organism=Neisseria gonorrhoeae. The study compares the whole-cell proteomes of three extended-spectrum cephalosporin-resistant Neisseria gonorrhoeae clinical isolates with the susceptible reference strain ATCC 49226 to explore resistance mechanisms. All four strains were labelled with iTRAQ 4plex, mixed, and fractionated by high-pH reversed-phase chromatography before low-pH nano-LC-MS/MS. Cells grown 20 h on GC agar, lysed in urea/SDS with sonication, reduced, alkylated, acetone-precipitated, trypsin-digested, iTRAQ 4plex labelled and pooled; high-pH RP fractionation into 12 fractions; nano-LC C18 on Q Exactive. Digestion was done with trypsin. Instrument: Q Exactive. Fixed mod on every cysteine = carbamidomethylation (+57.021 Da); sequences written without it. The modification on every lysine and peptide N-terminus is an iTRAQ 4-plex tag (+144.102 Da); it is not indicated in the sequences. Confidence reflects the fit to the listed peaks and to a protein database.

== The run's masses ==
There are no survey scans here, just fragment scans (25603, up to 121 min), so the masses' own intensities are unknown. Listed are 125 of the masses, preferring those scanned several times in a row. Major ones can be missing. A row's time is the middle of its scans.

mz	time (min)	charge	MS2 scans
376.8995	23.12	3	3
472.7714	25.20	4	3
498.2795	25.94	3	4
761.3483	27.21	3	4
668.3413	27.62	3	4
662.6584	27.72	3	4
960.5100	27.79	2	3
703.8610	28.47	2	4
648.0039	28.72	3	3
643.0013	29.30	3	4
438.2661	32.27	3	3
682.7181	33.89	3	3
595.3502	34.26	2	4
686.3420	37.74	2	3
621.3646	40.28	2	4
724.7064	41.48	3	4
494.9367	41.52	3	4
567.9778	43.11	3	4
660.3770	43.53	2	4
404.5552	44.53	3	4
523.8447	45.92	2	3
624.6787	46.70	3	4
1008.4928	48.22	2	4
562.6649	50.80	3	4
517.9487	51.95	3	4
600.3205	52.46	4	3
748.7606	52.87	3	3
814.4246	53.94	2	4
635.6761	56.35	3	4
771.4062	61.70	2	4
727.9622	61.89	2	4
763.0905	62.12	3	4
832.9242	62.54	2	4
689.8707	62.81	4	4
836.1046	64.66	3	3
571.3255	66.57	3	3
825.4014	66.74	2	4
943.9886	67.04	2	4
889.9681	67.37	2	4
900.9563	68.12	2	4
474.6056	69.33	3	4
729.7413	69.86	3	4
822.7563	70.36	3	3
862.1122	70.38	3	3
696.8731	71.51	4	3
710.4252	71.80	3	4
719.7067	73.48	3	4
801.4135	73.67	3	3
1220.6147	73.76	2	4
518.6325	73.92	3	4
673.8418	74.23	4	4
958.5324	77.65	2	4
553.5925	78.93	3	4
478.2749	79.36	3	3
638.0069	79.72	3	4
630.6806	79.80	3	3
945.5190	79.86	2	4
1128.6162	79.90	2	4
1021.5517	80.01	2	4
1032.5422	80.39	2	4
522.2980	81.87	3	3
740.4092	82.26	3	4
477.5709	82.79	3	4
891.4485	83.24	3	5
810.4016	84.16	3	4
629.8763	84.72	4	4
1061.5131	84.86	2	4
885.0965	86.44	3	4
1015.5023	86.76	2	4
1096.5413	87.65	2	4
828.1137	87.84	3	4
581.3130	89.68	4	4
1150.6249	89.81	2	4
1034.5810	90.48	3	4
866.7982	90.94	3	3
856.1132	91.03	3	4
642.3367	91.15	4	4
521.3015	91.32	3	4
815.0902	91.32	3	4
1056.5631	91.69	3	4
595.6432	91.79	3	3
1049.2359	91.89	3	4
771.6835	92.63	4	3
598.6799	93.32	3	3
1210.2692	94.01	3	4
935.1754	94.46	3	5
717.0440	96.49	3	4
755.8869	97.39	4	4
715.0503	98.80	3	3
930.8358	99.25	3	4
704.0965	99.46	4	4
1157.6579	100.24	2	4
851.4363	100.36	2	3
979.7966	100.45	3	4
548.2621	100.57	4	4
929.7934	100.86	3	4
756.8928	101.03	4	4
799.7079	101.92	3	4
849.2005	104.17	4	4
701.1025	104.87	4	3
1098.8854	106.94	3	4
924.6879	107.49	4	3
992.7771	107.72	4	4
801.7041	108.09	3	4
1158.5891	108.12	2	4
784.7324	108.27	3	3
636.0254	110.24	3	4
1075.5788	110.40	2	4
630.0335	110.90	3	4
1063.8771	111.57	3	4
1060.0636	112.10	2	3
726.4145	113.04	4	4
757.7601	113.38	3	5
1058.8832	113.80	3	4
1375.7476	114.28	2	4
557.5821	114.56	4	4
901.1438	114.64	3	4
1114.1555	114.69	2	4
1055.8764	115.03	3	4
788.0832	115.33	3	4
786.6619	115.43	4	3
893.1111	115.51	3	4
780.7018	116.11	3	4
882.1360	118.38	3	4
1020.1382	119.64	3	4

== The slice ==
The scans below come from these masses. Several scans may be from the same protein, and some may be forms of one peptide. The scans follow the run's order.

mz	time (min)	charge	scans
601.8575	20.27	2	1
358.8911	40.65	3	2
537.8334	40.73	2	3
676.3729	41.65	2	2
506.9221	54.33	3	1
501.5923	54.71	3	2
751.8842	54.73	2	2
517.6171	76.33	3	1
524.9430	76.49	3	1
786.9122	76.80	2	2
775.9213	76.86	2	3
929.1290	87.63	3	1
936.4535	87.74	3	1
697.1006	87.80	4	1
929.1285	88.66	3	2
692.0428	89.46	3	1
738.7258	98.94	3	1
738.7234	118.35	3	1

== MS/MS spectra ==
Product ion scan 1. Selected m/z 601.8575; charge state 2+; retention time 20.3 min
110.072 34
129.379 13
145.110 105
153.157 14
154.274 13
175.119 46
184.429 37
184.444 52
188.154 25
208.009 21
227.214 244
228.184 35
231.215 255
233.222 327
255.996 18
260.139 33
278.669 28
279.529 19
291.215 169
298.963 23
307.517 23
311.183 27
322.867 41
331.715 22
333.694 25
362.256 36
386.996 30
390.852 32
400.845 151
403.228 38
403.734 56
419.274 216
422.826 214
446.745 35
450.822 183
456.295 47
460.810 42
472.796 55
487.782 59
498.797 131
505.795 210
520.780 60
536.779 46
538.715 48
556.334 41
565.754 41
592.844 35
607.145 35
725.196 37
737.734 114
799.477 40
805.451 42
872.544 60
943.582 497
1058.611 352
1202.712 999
Assignments: 175.119: y1, 456.295: y4, 872.544: y7, 943.582: y8, 260.139: b1, 505.795: b8-H2O^2, 1202.712: parent, 145.110: intact tag
Hits:
* DASGKPALR - 0.45
* none of these - 0.55

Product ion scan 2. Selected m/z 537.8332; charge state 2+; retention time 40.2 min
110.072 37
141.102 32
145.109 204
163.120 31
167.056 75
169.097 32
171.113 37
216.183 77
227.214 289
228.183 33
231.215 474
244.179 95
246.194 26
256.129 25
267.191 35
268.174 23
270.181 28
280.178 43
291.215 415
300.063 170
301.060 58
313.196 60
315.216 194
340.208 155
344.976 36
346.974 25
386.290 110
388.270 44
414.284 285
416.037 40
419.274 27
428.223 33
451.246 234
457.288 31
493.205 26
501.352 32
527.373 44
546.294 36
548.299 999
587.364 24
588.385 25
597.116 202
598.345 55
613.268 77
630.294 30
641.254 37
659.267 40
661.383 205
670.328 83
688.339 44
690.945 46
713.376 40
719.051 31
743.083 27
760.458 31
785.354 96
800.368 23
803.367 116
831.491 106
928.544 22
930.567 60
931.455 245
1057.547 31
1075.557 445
Assignments: 291.215: y1, 451.246: y2, 548.299: y3, 661.383: y4, 760.458: y5, 831.491: y6, 244.179: b1, 315.216: b2, 414.284: b3, 527.373: b4, 216.183: a1, 386.290: a3, 171.113: int AV, 145.109: intact tag
Hits:
* VAVLPCK - 0.99

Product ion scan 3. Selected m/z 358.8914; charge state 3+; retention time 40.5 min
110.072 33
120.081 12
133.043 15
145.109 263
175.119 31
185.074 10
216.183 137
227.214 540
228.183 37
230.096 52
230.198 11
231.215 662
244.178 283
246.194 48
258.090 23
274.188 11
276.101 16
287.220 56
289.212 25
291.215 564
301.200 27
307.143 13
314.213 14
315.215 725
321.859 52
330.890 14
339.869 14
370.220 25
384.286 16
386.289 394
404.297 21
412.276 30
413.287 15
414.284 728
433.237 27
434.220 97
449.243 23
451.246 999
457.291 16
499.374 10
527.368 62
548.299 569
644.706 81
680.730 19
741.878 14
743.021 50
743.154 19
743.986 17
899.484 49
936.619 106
The same neutral mass as scan 2, at another charge and at about the same time. The peaks in common include scan 2's b1, b2, b3, b4, y1, y2 and y3.
Assignments: 291.215: y1, 451.246: y2, 548.299: y3, 244.178: b1, 315.215: b2, 414.284: b3, 527.368: b4, 274.188: y1-NH3, 433.237: y2-H2O, 434.220: y2-NH3, 216.183: a1, 287.220: a2, 386.289: a3, 499.374: a4, 230.096: int PC-CO, 258.090: int PC, 133.043: Imm-C(cam), 145.109: intact tag
Hits:
* VAVLPCK - 0.99

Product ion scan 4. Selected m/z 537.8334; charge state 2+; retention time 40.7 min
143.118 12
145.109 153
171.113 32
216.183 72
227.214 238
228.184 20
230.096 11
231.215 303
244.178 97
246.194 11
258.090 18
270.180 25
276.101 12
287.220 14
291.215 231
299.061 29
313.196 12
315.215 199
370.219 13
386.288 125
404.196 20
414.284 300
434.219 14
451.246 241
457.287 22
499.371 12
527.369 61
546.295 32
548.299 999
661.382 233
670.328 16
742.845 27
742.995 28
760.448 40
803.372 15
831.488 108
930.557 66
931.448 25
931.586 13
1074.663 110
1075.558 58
Same neutral mass as scan 3, at another charge and at about the same time. The peaks in common include scan 3's b1, b2, b3, b4, y1, y2 and y3.
Assignments: 291.215: y1, 451.246: y2, 548.299: y3, 661.382: y4, 760.448: y5, 831.488: y6, 244.178: b1, 315.215: b2, 414.284: b3, 527.369: b4, 434.219: y2-NH3, 216.183: a1, 287.220: a2, 386.288: a3, 499.371: a4, 1074.663: parent, 143.118: int AV-CO, 171.113: int AV, 230.096: int PC-CO, 258.090: int PC, 145.109: intact tag
Hits:
* VAVLPCK - 0.99

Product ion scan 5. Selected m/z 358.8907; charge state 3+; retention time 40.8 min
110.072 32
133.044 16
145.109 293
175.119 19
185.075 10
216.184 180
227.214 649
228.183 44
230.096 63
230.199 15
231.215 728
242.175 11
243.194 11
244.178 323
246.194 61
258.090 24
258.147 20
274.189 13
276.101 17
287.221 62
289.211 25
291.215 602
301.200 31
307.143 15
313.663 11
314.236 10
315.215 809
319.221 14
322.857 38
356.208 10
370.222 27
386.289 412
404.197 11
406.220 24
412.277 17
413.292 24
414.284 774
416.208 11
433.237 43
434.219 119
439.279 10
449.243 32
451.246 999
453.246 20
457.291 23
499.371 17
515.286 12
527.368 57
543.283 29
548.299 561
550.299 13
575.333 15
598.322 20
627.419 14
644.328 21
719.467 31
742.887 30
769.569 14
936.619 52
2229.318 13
Same neutral mass as scan 2, in a different charge state. Shared peaks include that scan's b1, b2, b3, b4, y1, y2 and y3.
Assignments: 291.215: y1, 451.246: y2, 548.299: y3, 244.178: b1, 315.215: b2, 414.284: b3, 527.368: b4, 274.189: y1-NH3, 433.237: y2-H2O, 434.219: y2-NH3, 216.184: a1, 287.221: a2, 386.289: a3, 499.371: a4, 230.096: int PC-CO, 258.090: int PC, 133.044: Imm-C(cam), 145.109: intact tag
Hits:
* VAVLPCK - 0.99

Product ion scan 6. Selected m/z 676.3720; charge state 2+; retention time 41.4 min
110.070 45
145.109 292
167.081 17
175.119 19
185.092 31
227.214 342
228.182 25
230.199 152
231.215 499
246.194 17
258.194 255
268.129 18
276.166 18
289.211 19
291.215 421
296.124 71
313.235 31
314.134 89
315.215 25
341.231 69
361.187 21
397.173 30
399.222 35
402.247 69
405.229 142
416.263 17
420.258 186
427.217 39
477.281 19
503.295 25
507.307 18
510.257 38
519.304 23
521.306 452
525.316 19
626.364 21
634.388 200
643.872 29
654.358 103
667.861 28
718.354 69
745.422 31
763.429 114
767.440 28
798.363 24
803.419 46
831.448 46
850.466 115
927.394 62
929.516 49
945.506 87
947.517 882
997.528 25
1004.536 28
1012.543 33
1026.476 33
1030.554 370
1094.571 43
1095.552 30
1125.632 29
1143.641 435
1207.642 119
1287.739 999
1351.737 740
Assignments: 291.215: y1, 420.258: y2, 521.306: y3, 634.388: y4, 763.429: y5, 850.466: y6, 947.517: y7, 258.194: b1, 405.229: b2, 718.354: b5, 831.448: b6, 402.247: y2-H2O, 503.295: y3-H2O, 745.422: y5-H2O, 1030.554: y8-CH4SO, 341.231: b2-CH4SO, 525.316: b4-CH4SO, 654.358: b5-CH4SO, 767.440: b6-CH4SO, 997.528: b8-CH4SO, 230.199: a1, 667.861: parent-NH3^2, 1351.737: parent, 296.124: int PSE-H2O, 314.134: int PSE, 427.217: int PSEI, 145.109: intact tag
Hits:
* LM[+15.9949]PSEITEK - 0.99

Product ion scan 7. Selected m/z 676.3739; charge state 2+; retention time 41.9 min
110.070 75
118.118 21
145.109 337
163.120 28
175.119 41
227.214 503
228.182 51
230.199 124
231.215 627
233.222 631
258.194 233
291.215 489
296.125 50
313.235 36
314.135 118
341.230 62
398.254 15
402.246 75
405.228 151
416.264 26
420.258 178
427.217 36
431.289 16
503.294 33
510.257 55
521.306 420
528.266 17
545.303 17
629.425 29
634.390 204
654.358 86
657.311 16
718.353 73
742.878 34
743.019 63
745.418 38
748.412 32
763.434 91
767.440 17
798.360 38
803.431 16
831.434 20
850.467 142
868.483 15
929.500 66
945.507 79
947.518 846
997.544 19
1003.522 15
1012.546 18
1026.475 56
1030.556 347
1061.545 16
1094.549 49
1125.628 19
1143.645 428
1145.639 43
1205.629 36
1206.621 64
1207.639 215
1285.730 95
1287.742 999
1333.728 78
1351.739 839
The same precursor as scan 6. Recurring here: that scan's b6, y1, y2, y3, y4, y5, y6 and y7.
Assignments: 291.215: y1, 420.258: y2, 521.306: y3, 634.390: y4, 763.434: y5, 850.467: y6, 947.518: y7, 1094.549: y8, 258.194: b1, 405.228: b2, 718.353: b5, 831.434: b6, 402.246: y2-H2O, 503.294: y3-H2O, 745.418: y5-H2O, 929.500: y7-H2O, 1030.556: y8-CH4SO, 341.230: b2-CH4SO, 654.358: b5-CH4SO, 767.440: b6-CH4SO, 230.199: a1, 1351.739: parent, 296.125: int PSE-H2O, 314.135: int PSE, 427.217: int PSEI, 528.266: int PSEIT, 657.311: int PSEITE, 145.109: intact tag
Hits:
* LM[+15.9949]PSEITEK - 0.99

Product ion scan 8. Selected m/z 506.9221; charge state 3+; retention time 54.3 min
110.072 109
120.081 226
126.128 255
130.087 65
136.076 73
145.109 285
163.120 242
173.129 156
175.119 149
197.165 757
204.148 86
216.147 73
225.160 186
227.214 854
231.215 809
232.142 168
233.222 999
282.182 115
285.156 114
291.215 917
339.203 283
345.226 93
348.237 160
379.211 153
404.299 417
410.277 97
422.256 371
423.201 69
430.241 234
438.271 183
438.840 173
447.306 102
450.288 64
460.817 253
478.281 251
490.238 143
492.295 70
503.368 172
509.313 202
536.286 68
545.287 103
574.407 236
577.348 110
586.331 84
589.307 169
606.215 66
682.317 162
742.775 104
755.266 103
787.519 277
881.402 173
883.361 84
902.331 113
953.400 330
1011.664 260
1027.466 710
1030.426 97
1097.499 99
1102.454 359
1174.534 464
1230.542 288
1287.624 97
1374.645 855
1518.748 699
Assignments: 291.215: y1, 422.256: y2, 1287.624: y10, 232.142: b1, 204.148: a1, 145.109: intact tag
Hits:
* SM[+15.9949]ISLGSCTMK - 0.70
* SMISLGSCTM[+15.9949]K - 0.15
* none of these - 0.15

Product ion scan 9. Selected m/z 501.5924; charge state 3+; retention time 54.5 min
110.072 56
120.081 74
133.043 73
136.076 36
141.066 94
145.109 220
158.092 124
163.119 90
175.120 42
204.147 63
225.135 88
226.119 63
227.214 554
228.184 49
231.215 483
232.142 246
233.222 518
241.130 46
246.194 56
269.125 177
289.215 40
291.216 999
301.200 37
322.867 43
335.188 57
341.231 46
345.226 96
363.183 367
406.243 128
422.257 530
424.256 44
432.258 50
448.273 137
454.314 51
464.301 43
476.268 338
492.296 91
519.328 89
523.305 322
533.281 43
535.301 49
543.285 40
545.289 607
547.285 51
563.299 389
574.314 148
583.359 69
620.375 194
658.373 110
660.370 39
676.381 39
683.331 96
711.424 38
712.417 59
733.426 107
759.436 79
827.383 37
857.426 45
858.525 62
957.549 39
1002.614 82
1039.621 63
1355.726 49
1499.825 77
Assignments: 291.216: y1, 422.257: y2, 523.305: y3, 683.331: y4, 827.383: y6, 232.142: b1, 363.183: b2, 476.268: b3, 563.299: b4, 676.381: b5, 545.289: b4-H2O, 658.373: b5-H2O, 204.147: a1, 335.188: a2, 448.273: a3, 535.301: a4, 133.043: Imm-C(cam), 145.109: intact tag
Hits:
* SMISLGSCTMK - 0.99

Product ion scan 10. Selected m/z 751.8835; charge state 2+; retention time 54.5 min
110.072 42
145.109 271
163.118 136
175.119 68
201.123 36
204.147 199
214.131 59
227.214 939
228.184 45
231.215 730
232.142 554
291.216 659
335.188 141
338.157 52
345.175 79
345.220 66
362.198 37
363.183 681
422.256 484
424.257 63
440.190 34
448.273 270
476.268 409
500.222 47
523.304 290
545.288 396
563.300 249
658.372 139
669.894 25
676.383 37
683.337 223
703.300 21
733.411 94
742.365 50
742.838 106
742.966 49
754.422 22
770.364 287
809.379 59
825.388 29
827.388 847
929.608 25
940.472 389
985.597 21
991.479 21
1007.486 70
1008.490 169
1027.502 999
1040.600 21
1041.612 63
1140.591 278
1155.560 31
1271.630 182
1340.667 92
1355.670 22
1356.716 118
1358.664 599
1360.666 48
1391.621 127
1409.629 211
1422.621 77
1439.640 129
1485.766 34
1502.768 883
Same neutral mass as scan 9, at another charge and at about the same time. Recurring here: scan 9's b3, b4, b5, y1, y2, y3, y4 and y6.
Assignments: 291.216: y1, 422.256: y2, 523.304: y3, 683.337: y4, 770.364: y5, 827.388: y6, 940.472: y7, 1027.502: y8, 1140.591: y9, 1271.630: y10, 232.142: b1, 363.183: b2, 476.268: b3, 563.300: b4, 676.383: b5, 733.411: b6, 809.379: y6-H2O, 345.175: b2-H2O, 545.288: b4-H2O, 658.372: b5-H2O, 204.147: a1, 335.188: a2, 448.273: a3, 1502.768: parent, 201.123: int IS, 145.109: intact tag
Hits:
* SMISLGSCTMK - 0.99

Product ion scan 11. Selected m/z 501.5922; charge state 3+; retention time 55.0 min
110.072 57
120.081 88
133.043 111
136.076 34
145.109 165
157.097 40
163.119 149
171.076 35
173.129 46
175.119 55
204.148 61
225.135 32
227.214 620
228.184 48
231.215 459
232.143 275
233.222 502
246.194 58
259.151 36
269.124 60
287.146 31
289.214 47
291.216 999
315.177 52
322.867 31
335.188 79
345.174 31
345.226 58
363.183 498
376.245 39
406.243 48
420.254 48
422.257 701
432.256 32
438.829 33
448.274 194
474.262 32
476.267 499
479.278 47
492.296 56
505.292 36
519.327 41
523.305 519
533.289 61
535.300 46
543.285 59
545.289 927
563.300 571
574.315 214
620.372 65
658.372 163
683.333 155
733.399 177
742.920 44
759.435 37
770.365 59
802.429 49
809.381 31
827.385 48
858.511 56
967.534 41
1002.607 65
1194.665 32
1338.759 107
The same precursor as scan 9. The peaks in common include scan 9's b2, b3, b4, y1, y2, y3, y4 and y6.
Assignments: 291.216: y1, 422.257: y2, 523.305: y3, 683.333: y4, 770.365: y5, 827.385: y6, 232.143: b1, 363.183: b2, 476.267: b3, 563.300: b4, 733.399: b6, 505.292: y3-H2O, 809.381: y6-H2O, 345.174: b2-H2O, 545.289: b4-H2O, 658.372: b5-H2O, 802.429: b7-H2O, 204.148: a1, 335.188: a2, 448.274: a3, 535.300: a4, 133.043: Imm-C(cam), 145.109: intact tag
Hits:
* SMISLGSCTMK - 0.99

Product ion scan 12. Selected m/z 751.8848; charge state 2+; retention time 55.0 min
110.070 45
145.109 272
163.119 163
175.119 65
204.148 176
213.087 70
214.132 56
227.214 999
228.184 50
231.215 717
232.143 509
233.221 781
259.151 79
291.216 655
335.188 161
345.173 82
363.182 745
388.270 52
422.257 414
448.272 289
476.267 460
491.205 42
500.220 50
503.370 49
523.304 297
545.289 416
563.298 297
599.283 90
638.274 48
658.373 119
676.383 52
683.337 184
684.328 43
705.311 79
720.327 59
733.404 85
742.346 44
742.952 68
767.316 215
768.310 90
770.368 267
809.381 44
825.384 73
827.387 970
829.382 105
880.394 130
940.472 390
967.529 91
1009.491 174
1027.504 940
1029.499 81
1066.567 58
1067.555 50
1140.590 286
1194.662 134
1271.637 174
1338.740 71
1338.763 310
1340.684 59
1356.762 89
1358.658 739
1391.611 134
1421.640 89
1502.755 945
The same neutral mass as scan 11, at another charge and at about the same time. The peaks in common include scan 11's b4, b6, y1, y2, y3, y4, y5 and y6.
Assignments: 291.216: y1, 422.257: y2, 523.304: y3, 683.337: y4, 770.368: y5, 827.387: y6, 940.472: y7, 1027.504: y8, 1140.590: y9, 1271.637: y10, 232.143: b1, 363.182: b2, 476.267: b3, 563.298: b4, 676.383: b5, 733.404: b6, 809.381: y6-H2O, 1009.491: y8-H2O, 345.173: b2-H2O, 545.289: b4-H2O, 658.373: b5-H2O, 204.148: a1, 335.188: a2, 448.272: a3, 145.109: intact tag
Hits:
* SMISLGSCTMK - 0.99

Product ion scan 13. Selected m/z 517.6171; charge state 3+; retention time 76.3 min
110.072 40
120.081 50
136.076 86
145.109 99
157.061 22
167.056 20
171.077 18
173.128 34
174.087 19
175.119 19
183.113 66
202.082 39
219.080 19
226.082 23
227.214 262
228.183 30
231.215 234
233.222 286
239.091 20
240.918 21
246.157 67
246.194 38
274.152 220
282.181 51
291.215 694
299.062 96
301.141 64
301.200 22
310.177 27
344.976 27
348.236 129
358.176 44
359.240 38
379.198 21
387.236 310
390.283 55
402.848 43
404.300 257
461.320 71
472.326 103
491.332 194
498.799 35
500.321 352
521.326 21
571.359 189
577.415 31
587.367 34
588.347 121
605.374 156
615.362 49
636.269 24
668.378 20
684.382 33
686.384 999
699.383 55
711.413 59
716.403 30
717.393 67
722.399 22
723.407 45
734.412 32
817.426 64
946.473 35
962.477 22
Assignments: 291.215: y1, 404.300: y2, 491.332: y3, 605.374: y4, 734.412: y5, 274.152: b1, 387.236: b2, 500.321: b3, 571.359: b4, 686.384: b5, 817.426: b6, 946.473: b7, 587.367: y4-H2O, 588.347: y4-NH3, 716.403: y5-H2O, 717.393: y5-NH3, 962.477: y7-H2O, 668.378: b5-H2O, 246.157: a1, 359.240: a2, 472.326: a3, 174.087: int NS-CO, 202.082: int NS, 145.109: intact tag
Hits:
* ELLADMENSLK - 0.99

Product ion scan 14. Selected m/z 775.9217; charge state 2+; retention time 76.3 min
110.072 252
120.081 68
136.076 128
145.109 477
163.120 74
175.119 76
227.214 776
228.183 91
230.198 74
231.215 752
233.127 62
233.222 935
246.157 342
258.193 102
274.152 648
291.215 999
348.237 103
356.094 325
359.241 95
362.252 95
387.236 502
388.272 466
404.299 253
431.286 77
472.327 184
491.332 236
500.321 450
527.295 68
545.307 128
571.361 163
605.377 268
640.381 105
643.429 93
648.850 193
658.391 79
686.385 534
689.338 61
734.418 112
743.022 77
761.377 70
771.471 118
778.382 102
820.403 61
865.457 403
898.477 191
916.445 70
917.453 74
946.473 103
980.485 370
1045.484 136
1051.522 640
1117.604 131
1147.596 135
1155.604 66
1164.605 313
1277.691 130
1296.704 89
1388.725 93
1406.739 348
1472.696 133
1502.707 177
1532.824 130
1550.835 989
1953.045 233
The same neutral mass as scan 13, at another charge and at about the same time. The peaks in common include scan 13's b4, b5, b7, y1, y2, y3, y4 and y5.
Assignments: 291.215: y1, 404.299: y2, 491.332: y3, 605.377: y4, 734.418: y5, 865.457: y6, 980.485: y7, 1051.522: y8, 1164.605: y9, 1277.691: y10, 274.152: b1, 387.236: b2, 500.321: b3, 571.361: b4, 686.385: b5, 946.473: b7, 246.157: a1, 359.241: a2, 472.327: a3, 658.391: a5, 1550.835: parent, 145.109: intact tag
Hits:
* ELLADMENSLK - 0.99

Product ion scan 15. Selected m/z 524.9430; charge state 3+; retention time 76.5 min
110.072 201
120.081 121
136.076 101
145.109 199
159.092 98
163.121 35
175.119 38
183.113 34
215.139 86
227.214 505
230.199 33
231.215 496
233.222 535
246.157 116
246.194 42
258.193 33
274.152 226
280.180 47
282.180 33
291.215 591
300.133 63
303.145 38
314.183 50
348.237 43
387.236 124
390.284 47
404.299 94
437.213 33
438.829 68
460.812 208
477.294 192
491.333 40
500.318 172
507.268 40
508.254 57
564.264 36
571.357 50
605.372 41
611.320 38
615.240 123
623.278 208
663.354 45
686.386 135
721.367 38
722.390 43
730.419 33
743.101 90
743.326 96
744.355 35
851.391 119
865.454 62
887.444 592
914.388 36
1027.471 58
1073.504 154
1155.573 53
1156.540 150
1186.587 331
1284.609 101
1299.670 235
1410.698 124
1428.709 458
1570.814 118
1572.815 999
Relative to scan 13, the neutral mass is about 21.98 Da heavier. Recurring here: that scan's b2, b3, b4, b5, y1, y2, y3 and y4.
Assignments: 291.215: y1, 404.299: y2, 491.333: y3, 605.372: y4, 887.444: y6, 1073.504: y8, 1186.587: y9, 1299.670: y10, 274.152: b1, 387.236: b2, 500.318: b3, 571.357: b4, 686.386: b5, 246.157: a1, 1572.815: parent, 145.109: intact tag
Hits:
* ELLADMENSLK + a sodium ion in place of a proton (+21.982 Da) (site open) - 0.90

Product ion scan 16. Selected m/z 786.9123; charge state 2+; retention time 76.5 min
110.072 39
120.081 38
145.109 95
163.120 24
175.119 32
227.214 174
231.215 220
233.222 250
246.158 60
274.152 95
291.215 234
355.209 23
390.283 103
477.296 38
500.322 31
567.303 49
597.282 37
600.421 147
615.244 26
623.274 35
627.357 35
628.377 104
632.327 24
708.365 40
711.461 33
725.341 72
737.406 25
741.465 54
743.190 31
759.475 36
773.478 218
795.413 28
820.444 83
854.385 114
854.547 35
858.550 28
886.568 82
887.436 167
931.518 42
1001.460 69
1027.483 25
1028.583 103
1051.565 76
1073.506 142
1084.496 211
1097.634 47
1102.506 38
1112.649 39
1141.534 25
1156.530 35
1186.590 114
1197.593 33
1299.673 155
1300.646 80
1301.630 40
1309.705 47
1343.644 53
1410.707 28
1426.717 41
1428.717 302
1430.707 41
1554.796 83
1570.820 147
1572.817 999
Same neutral mass as scan 15, in a different charge state and at about the same time. Recurring here: that scan's b1, b3, y1, y6, y8, y9 and y10.
Assignments: 291.215: y1, 887.436: y6, 1073.506: y8, 1186.590: y9, 1299.673: y10, 274.152: b1, 500.322: b3, 246.158: a1, 1572.817: parent, 145.109: intact tag
Hits:
* ELLADMENSLK with a sodium ion in place of a proton (+21.982 Da) (unlocalised) - 0.90

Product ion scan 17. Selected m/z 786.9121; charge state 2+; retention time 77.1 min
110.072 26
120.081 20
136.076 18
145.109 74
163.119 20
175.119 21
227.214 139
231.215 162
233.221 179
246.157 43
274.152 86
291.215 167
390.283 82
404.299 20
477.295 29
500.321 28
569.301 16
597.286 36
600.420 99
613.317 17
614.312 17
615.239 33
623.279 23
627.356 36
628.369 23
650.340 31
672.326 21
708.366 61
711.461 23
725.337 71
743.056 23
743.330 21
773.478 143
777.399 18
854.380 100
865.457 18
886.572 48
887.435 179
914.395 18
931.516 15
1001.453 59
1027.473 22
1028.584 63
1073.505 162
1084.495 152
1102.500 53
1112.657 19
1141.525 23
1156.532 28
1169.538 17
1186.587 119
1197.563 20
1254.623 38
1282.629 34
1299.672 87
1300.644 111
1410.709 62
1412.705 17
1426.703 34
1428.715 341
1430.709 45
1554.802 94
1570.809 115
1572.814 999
Same precursor as scan 16. Recurring here: scan 16's b1, b3, y1, y6, y8, y9 and y10.
Assignments: 291.215: y1, 404.299: y2, 887.435: y6, 1073.505: y8, 1186.587: y9, 1299.672: y10, 650.340: y10^2, 274.152: b1, 500.321: b3, 246.157: a1, 1572.814: parent, 145.109: intact tag
Hits:
* ELLADMENSLK + a sodium ion in place of a proton (+21.982 Da) (site open) - 0.90

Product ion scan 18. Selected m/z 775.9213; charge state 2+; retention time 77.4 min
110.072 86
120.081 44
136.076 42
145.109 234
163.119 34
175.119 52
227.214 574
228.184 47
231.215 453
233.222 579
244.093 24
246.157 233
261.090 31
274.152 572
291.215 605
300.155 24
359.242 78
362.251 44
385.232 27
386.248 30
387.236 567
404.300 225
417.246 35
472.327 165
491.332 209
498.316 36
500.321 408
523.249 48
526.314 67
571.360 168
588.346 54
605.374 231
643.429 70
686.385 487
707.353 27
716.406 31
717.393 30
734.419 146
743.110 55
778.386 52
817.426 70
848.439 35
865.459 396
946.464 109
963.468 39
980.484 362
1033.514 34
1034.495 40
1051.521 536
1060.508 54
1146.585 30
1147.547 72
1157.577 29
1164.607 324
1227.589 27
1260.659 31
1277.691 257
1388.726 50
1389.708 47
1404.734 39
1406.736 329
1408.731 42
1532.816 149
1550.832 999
Same precursor as scan 14. Shared peaks include that scan's y3, y4, y5, y6, y7, y8, y9 and y10.
Assignments: 291.215: y1, 404.300: y2, 491.332: y3, 605.374: y4, 734.419: y5, 865.459: y6, 980.484: y7, 1051.521: y8, 1164.607: y9, 1277.691: y10, 274.152: b1, 387.236: b2, 500.321: b3, 571.360: b4, 686.385: b5, 817.426: b6, 946.464: b7, 1060.508: b8, 1147.547: b9, 588.346: y4-NH3, 716.406: y5-H2O, 717.393: y5-NH3, 848.439: y6-NH3, 1033.514: y8-H2O, 1034.495: y8-NH3, 1260.659: y10-NH3, 246.157: a1, 359.242: a2, 472.327: a3, 1550.832: parent, 244.093: int EN, 261.090: int ME, 300.155: int LAD, 145.109: intact tag
Hits:
* ELLADMENSLK - 0.99

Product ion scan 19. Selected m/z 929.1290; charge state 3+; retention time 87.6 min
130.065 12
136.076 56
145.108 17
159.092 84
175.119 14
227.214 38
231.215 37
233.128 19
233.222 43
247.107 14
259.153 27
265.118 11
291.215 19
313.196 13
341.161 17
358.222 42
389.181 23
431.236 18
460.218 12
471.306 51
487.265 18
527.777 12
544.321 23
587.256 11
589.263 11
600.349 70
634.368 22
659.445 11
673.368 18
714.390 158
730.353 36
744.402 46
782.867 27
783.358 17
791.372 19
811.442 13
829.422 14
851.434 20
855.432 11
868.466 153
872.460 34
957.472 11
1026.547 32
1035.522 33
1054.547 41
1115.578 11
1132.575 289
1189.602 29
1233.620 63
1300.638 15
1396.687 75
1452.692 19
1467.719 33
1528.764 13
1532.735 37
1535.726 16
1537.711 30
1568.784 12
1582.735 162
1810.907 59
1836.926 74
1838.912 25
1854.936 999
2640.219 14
Assignments: 175.119: y1, 431.236: y4, 544.321: y5, 673.368: y6, 744.402: y7, 872.460: y8, 1035.522: y9, 1132.575: y10, 1233.620: y11, 1396.687: y12, 1467.719: y13, 1568.784: y14, 259.153: b1, 358.222: b2, 471.306: b3, 600.349: b4, 714.390: b5, 811.442: b6, 868.466: b7, 1054.547: b8, 855.432: y8-NH3, 851.434: b7-NH3, 1300.638: b10-H2O, 1535.726: b12-NH3, 1026.547: a8, 247.107: int YT-H2O, 265.118: int YT, 341.161: int PGW, 389.181: int PYQ, 460.218: int PYQA, 589.263: int PYQAE, 136.076: Imm-Y, 159.092: Imm-W, 145.108: intact tag
Hits:
* NVLENPGWYTAYTPYQAEIAQGR - 0.99

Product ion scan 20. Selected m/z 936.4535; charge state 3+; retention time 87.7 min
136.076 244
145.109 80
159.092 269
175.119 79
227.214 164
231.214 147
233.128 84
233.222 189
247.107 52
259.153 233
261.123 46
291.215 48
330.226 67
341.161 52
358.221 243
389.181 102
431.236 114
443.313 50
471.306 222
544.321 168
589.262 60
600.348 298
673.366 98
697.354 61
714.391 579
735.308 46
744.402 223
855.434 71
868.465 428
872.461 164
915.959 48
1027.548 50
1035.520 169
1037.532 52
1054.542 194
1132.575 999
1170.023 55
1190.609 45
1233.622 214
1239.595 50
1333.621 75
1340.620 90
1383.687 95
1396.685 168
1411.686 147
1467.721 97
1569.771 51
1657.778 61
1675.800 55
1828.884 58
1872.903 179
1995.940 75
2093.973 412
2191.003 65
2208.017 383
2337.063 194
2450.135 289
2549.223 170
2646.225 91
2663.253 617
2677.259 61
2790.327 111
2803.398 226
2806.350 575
Assignments: nothing assigned
Hits: unidentified

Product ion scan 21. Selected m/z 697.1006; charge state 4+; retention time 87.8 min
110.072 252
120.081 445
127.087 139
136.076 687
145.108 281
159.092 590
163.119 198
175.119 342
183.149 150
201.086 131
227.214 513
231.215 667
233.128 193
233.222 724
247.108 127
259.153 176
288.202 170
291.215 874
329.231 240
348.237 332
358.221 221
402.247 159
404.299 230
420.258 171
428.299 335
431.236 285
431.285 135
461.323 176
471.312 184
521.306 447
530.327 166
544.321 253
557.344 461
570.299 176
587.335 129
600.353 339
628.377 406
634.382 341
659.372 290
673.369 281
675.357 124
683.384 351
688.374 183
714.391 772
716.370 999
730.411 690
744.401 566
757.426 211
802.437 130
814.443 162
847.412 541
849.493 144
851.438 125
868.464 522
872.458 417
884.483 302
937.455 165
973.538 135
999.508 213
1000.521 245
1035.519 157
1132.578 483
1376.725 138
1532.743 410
The same neutral mass as scan 19, at another charge and at about the same time. The peaks in common include scan 19's y1, y4, y5, y6, y7, y8, y9 and y10.
Assignments: 175.119: y1, 431.236: y4, 544.321: y5, 673.369: y6, 744.401: y7, 872.458: y8, 1035.519: y9, 1132.578: y10, 259.153: b1, 358.221: b2, 600.353: b4, 714.391: b5, 868.464: b7, 851.438: b7-NH3, 136.076: Imm-Y, 159.092: Imm-W, 145.108: intact tag
Hits:
* NVLENPGWYTAYTPYQAEIAQGR - 0.99

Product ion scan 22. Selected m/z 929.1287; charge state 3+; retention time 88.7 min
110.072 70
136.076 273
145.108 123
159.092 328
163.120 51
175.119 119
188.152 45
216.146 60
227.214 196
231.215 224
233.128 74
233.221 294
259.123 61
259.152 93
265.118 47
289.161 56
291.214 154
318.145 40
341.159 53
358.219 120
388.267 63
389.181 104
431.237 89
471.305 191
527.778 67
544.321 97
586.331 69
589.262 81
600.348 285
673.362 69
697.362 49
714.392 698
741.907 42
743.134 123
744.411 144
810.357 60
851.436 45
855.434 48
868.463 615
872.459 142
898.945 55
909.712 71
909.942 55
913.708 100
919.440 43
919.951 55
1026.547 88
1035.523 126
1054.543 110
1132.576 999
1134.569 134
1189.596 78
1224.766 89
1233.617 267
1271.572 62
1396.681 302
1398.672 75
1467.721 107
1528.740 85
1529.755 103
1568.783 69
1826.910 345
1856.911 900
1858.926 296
The same precursor as scan 19. Recurring here: scan 19's y6, y8, y9, y10, y11, y12, y13 and y14.
Assignments: 175.119: y1, 431.237: y4, 544.321: y5, 673.362: y6, 872.459: y8, 1035.523: y9, 1132.576: y10, 1233.617: y11, 1396.681: y12, 1467.721: y13, 1568.783: y14, 259.152: b1, 358.219: b2, 471.305: b3, 600.348: b4, 714.392: b5, 868.463: b7, 1054.543: b8, 855.434: y8-NH3, 697.362: b5-NH3, 851.436: b7-NH3, 1026.547: a8, 265.118: int YT, 341.159: int PGW, 389.181: int PYQ, 589.262: int PYQAE, 136.076: Imm-Y, 159.092: Imm-W, 145.108: intact tag
Hits:
* NVLENPGWYTAYTPYQAEIAQGR - 0.99

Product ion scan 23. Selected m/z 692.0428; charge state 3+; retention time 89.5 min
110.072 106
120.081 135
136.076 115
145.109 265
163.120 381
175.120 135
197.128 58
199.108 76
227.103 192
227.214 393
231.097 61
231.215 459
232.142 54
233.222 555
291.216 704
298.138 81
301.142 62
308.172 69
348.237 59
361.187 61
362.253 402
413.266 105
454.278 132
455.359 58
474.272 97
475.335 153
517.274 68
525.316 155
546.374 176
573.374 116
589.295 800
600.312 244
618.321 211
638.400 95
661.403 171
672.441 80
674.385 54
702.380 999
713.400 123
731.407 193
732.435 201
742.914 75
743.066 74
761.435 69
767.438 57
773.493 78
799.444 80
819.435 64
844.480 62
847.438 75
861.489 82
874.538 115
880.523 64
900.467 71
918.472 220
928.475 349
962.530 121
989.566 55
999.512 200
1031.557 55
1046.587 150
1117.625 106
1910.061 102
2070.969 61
Assignments: 291.216: y1, 362.253: y2, 475.335: y3, 546.374: y4, 661.403: y5, 732.435: y6, 861.489: y7, 962.530: y8, 232.142: b1, 361.187: b2, 474.272: b3, 589.295: b4, 702.380: b5, 799.444: b6, 928.475: b7, 999.512: b8, 674.385: a5, 199.108: int PE-CO, 227.103: int PE, 231.097: int TE, 298.138: int PEA, 145.109: intact tag
Hits:
* SELDLPEALTEADALAK - 0.99

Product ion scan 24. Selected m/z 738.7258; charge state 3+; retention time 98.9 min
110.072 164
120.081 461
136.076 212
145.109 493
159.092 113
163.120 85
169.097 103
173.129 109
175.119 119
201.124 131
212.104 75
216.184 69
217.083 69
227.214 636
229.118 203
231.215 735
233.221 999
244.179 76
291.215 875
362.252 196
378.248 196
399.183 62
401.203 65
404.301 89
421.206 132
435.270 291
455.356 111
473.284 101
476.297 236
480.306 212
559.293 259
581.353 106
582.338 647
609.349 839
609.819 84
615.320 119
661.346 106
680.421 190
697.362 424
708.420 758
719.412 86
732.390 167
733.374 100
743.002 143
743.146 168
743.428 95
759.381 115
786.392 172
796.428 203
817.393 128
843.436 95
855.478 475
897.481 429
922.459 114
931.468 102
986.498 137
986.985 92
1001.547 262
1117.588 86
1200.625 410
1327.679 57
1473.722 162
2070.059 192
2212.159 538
Assignments: 291.215: y1, 378.248: y2, 435.270: y3, 582.338: y4, 697.362: y5, 796.428: y6, 897.481: y7, 244.179: b1, 480.306: b3, 609.349: b4, 708.420: b5, 855.478: b6, 1117.588: b8, 559.293: b8^2, 609.819: b9^2, 1200.625: b9-H2O, 216.184: a1, 581.353: a4, 680.421: a5, 173.129: int TV-CO, 201.124: int TV, 217.083: int DT, 229.118: int EV, 110.072: Imm-H, 120.081: Imm-F, 145.109: intact tag
Hits:
* VVHEVFFDTVTVDFGSK - 0.99

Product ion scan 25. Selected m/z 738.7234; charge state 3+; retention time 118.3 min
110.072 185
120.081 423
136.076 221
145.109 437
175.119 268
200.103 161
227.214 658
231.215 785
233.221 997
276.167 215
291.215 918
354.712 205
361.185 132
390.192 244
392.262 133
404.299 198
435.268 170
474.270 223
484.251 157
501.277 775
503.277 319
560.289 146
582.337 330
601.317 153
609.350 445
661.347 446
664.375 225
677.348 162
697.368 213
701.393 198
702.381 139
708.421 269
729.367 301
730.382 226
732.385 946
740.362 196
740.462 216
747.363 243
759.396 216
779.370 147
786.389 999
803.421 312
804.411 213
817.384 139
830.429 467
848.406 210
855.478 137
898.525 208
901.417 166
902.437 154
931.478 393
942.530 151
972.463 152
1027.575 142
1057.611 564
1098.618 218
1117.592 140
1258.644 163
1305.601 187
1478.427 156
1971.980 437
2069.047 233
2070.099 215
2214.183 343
The same precursor as scan 24, but 19 min later. The peaks in common include scan 24's b4, b5, b6, b8, y1, y3, y4 and y5.
Assignments: 291.215: y1, 435.268: y3, 582.337: y4, 697.368: y5, 803.421: y13^2, 609.350: b4, 708.421: b5, 354.712: b5^2, 855.478: b6, 1117.592: b8, 759.396: b12^2, 2214.183: parent, 110.072: Imm-H, 120.081: Imm-F, 145.109: intact tag
Hits:
* VVHEVFFDTVTVDFGSK - 0.90

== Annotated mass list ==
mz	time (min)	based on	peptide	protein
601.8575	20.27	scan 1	DASGKPALR (only a guess)	gcvP, if the peptide is right
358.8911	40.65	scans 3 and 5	VAVLPCK	glk
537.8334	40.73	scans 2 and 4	VAVLPCK	glk
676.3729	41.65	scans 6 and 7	LM[+15.9949]PSEITEK	glk
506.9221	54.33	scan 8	SM[+15.9949]ISLGSCTMK (site uncertain)	gcvP
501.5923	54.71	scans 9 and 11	SMISLGSCTMK	gcvP
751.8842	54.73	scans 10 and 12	SMISLGSCTMK	gcvP
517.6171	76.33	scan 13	ELLADMENSLK	gcvP
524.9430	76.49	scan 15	ELLADMENSLK + a sodium ion in place of a proton (+21.982 Da) (site open)	gcvP
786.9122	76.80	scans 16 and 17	ELLADMENSLK with a sodium ion in place of a proton (+21.982 Da) (unlocalised)	gcvP
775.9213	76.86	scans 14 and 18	ELLADMENSLK	gcvP
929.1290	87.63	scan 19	NVLENPGWYTAYTPYQAEIAQGR	gcvP
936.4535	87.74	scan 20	unknown	-
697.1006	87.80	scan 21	NVLENPGWYTAYTPYQAEIAQGR	gcvP
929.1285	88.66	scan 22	NVLENPGWYTAYTPYQAEIAQGR	gcvP
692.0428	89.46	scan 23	SELDLPEALTEADALAK	gcvP
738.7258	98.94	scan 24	VVHEVFFDTVTVDFGSK	gcvP
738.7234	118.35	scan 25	VVHEVFFDTVTVDFGSK	gcvP

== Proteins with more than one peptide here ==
- Scans 2, 3, 4, 5, 6 and 7: 2 peptides of Glucokinase (glk, Q5F8Q0). These scans cover residues 37-43 and 221-229 of its 328 residues.
- Scans 8, 9, 10, 11, 12, 13, 14, 15, 16, 17, 18, 19, 21, 22, 23, 24 and 25: 5 peptides of Glycine dehydrogenase (decarboxylating) (gcvP, Q5F761). These scans cover residues 50-66, 97-119, 376-392, 495-505 and 537-547 of its 950 residues. Scan 1 may belong here too.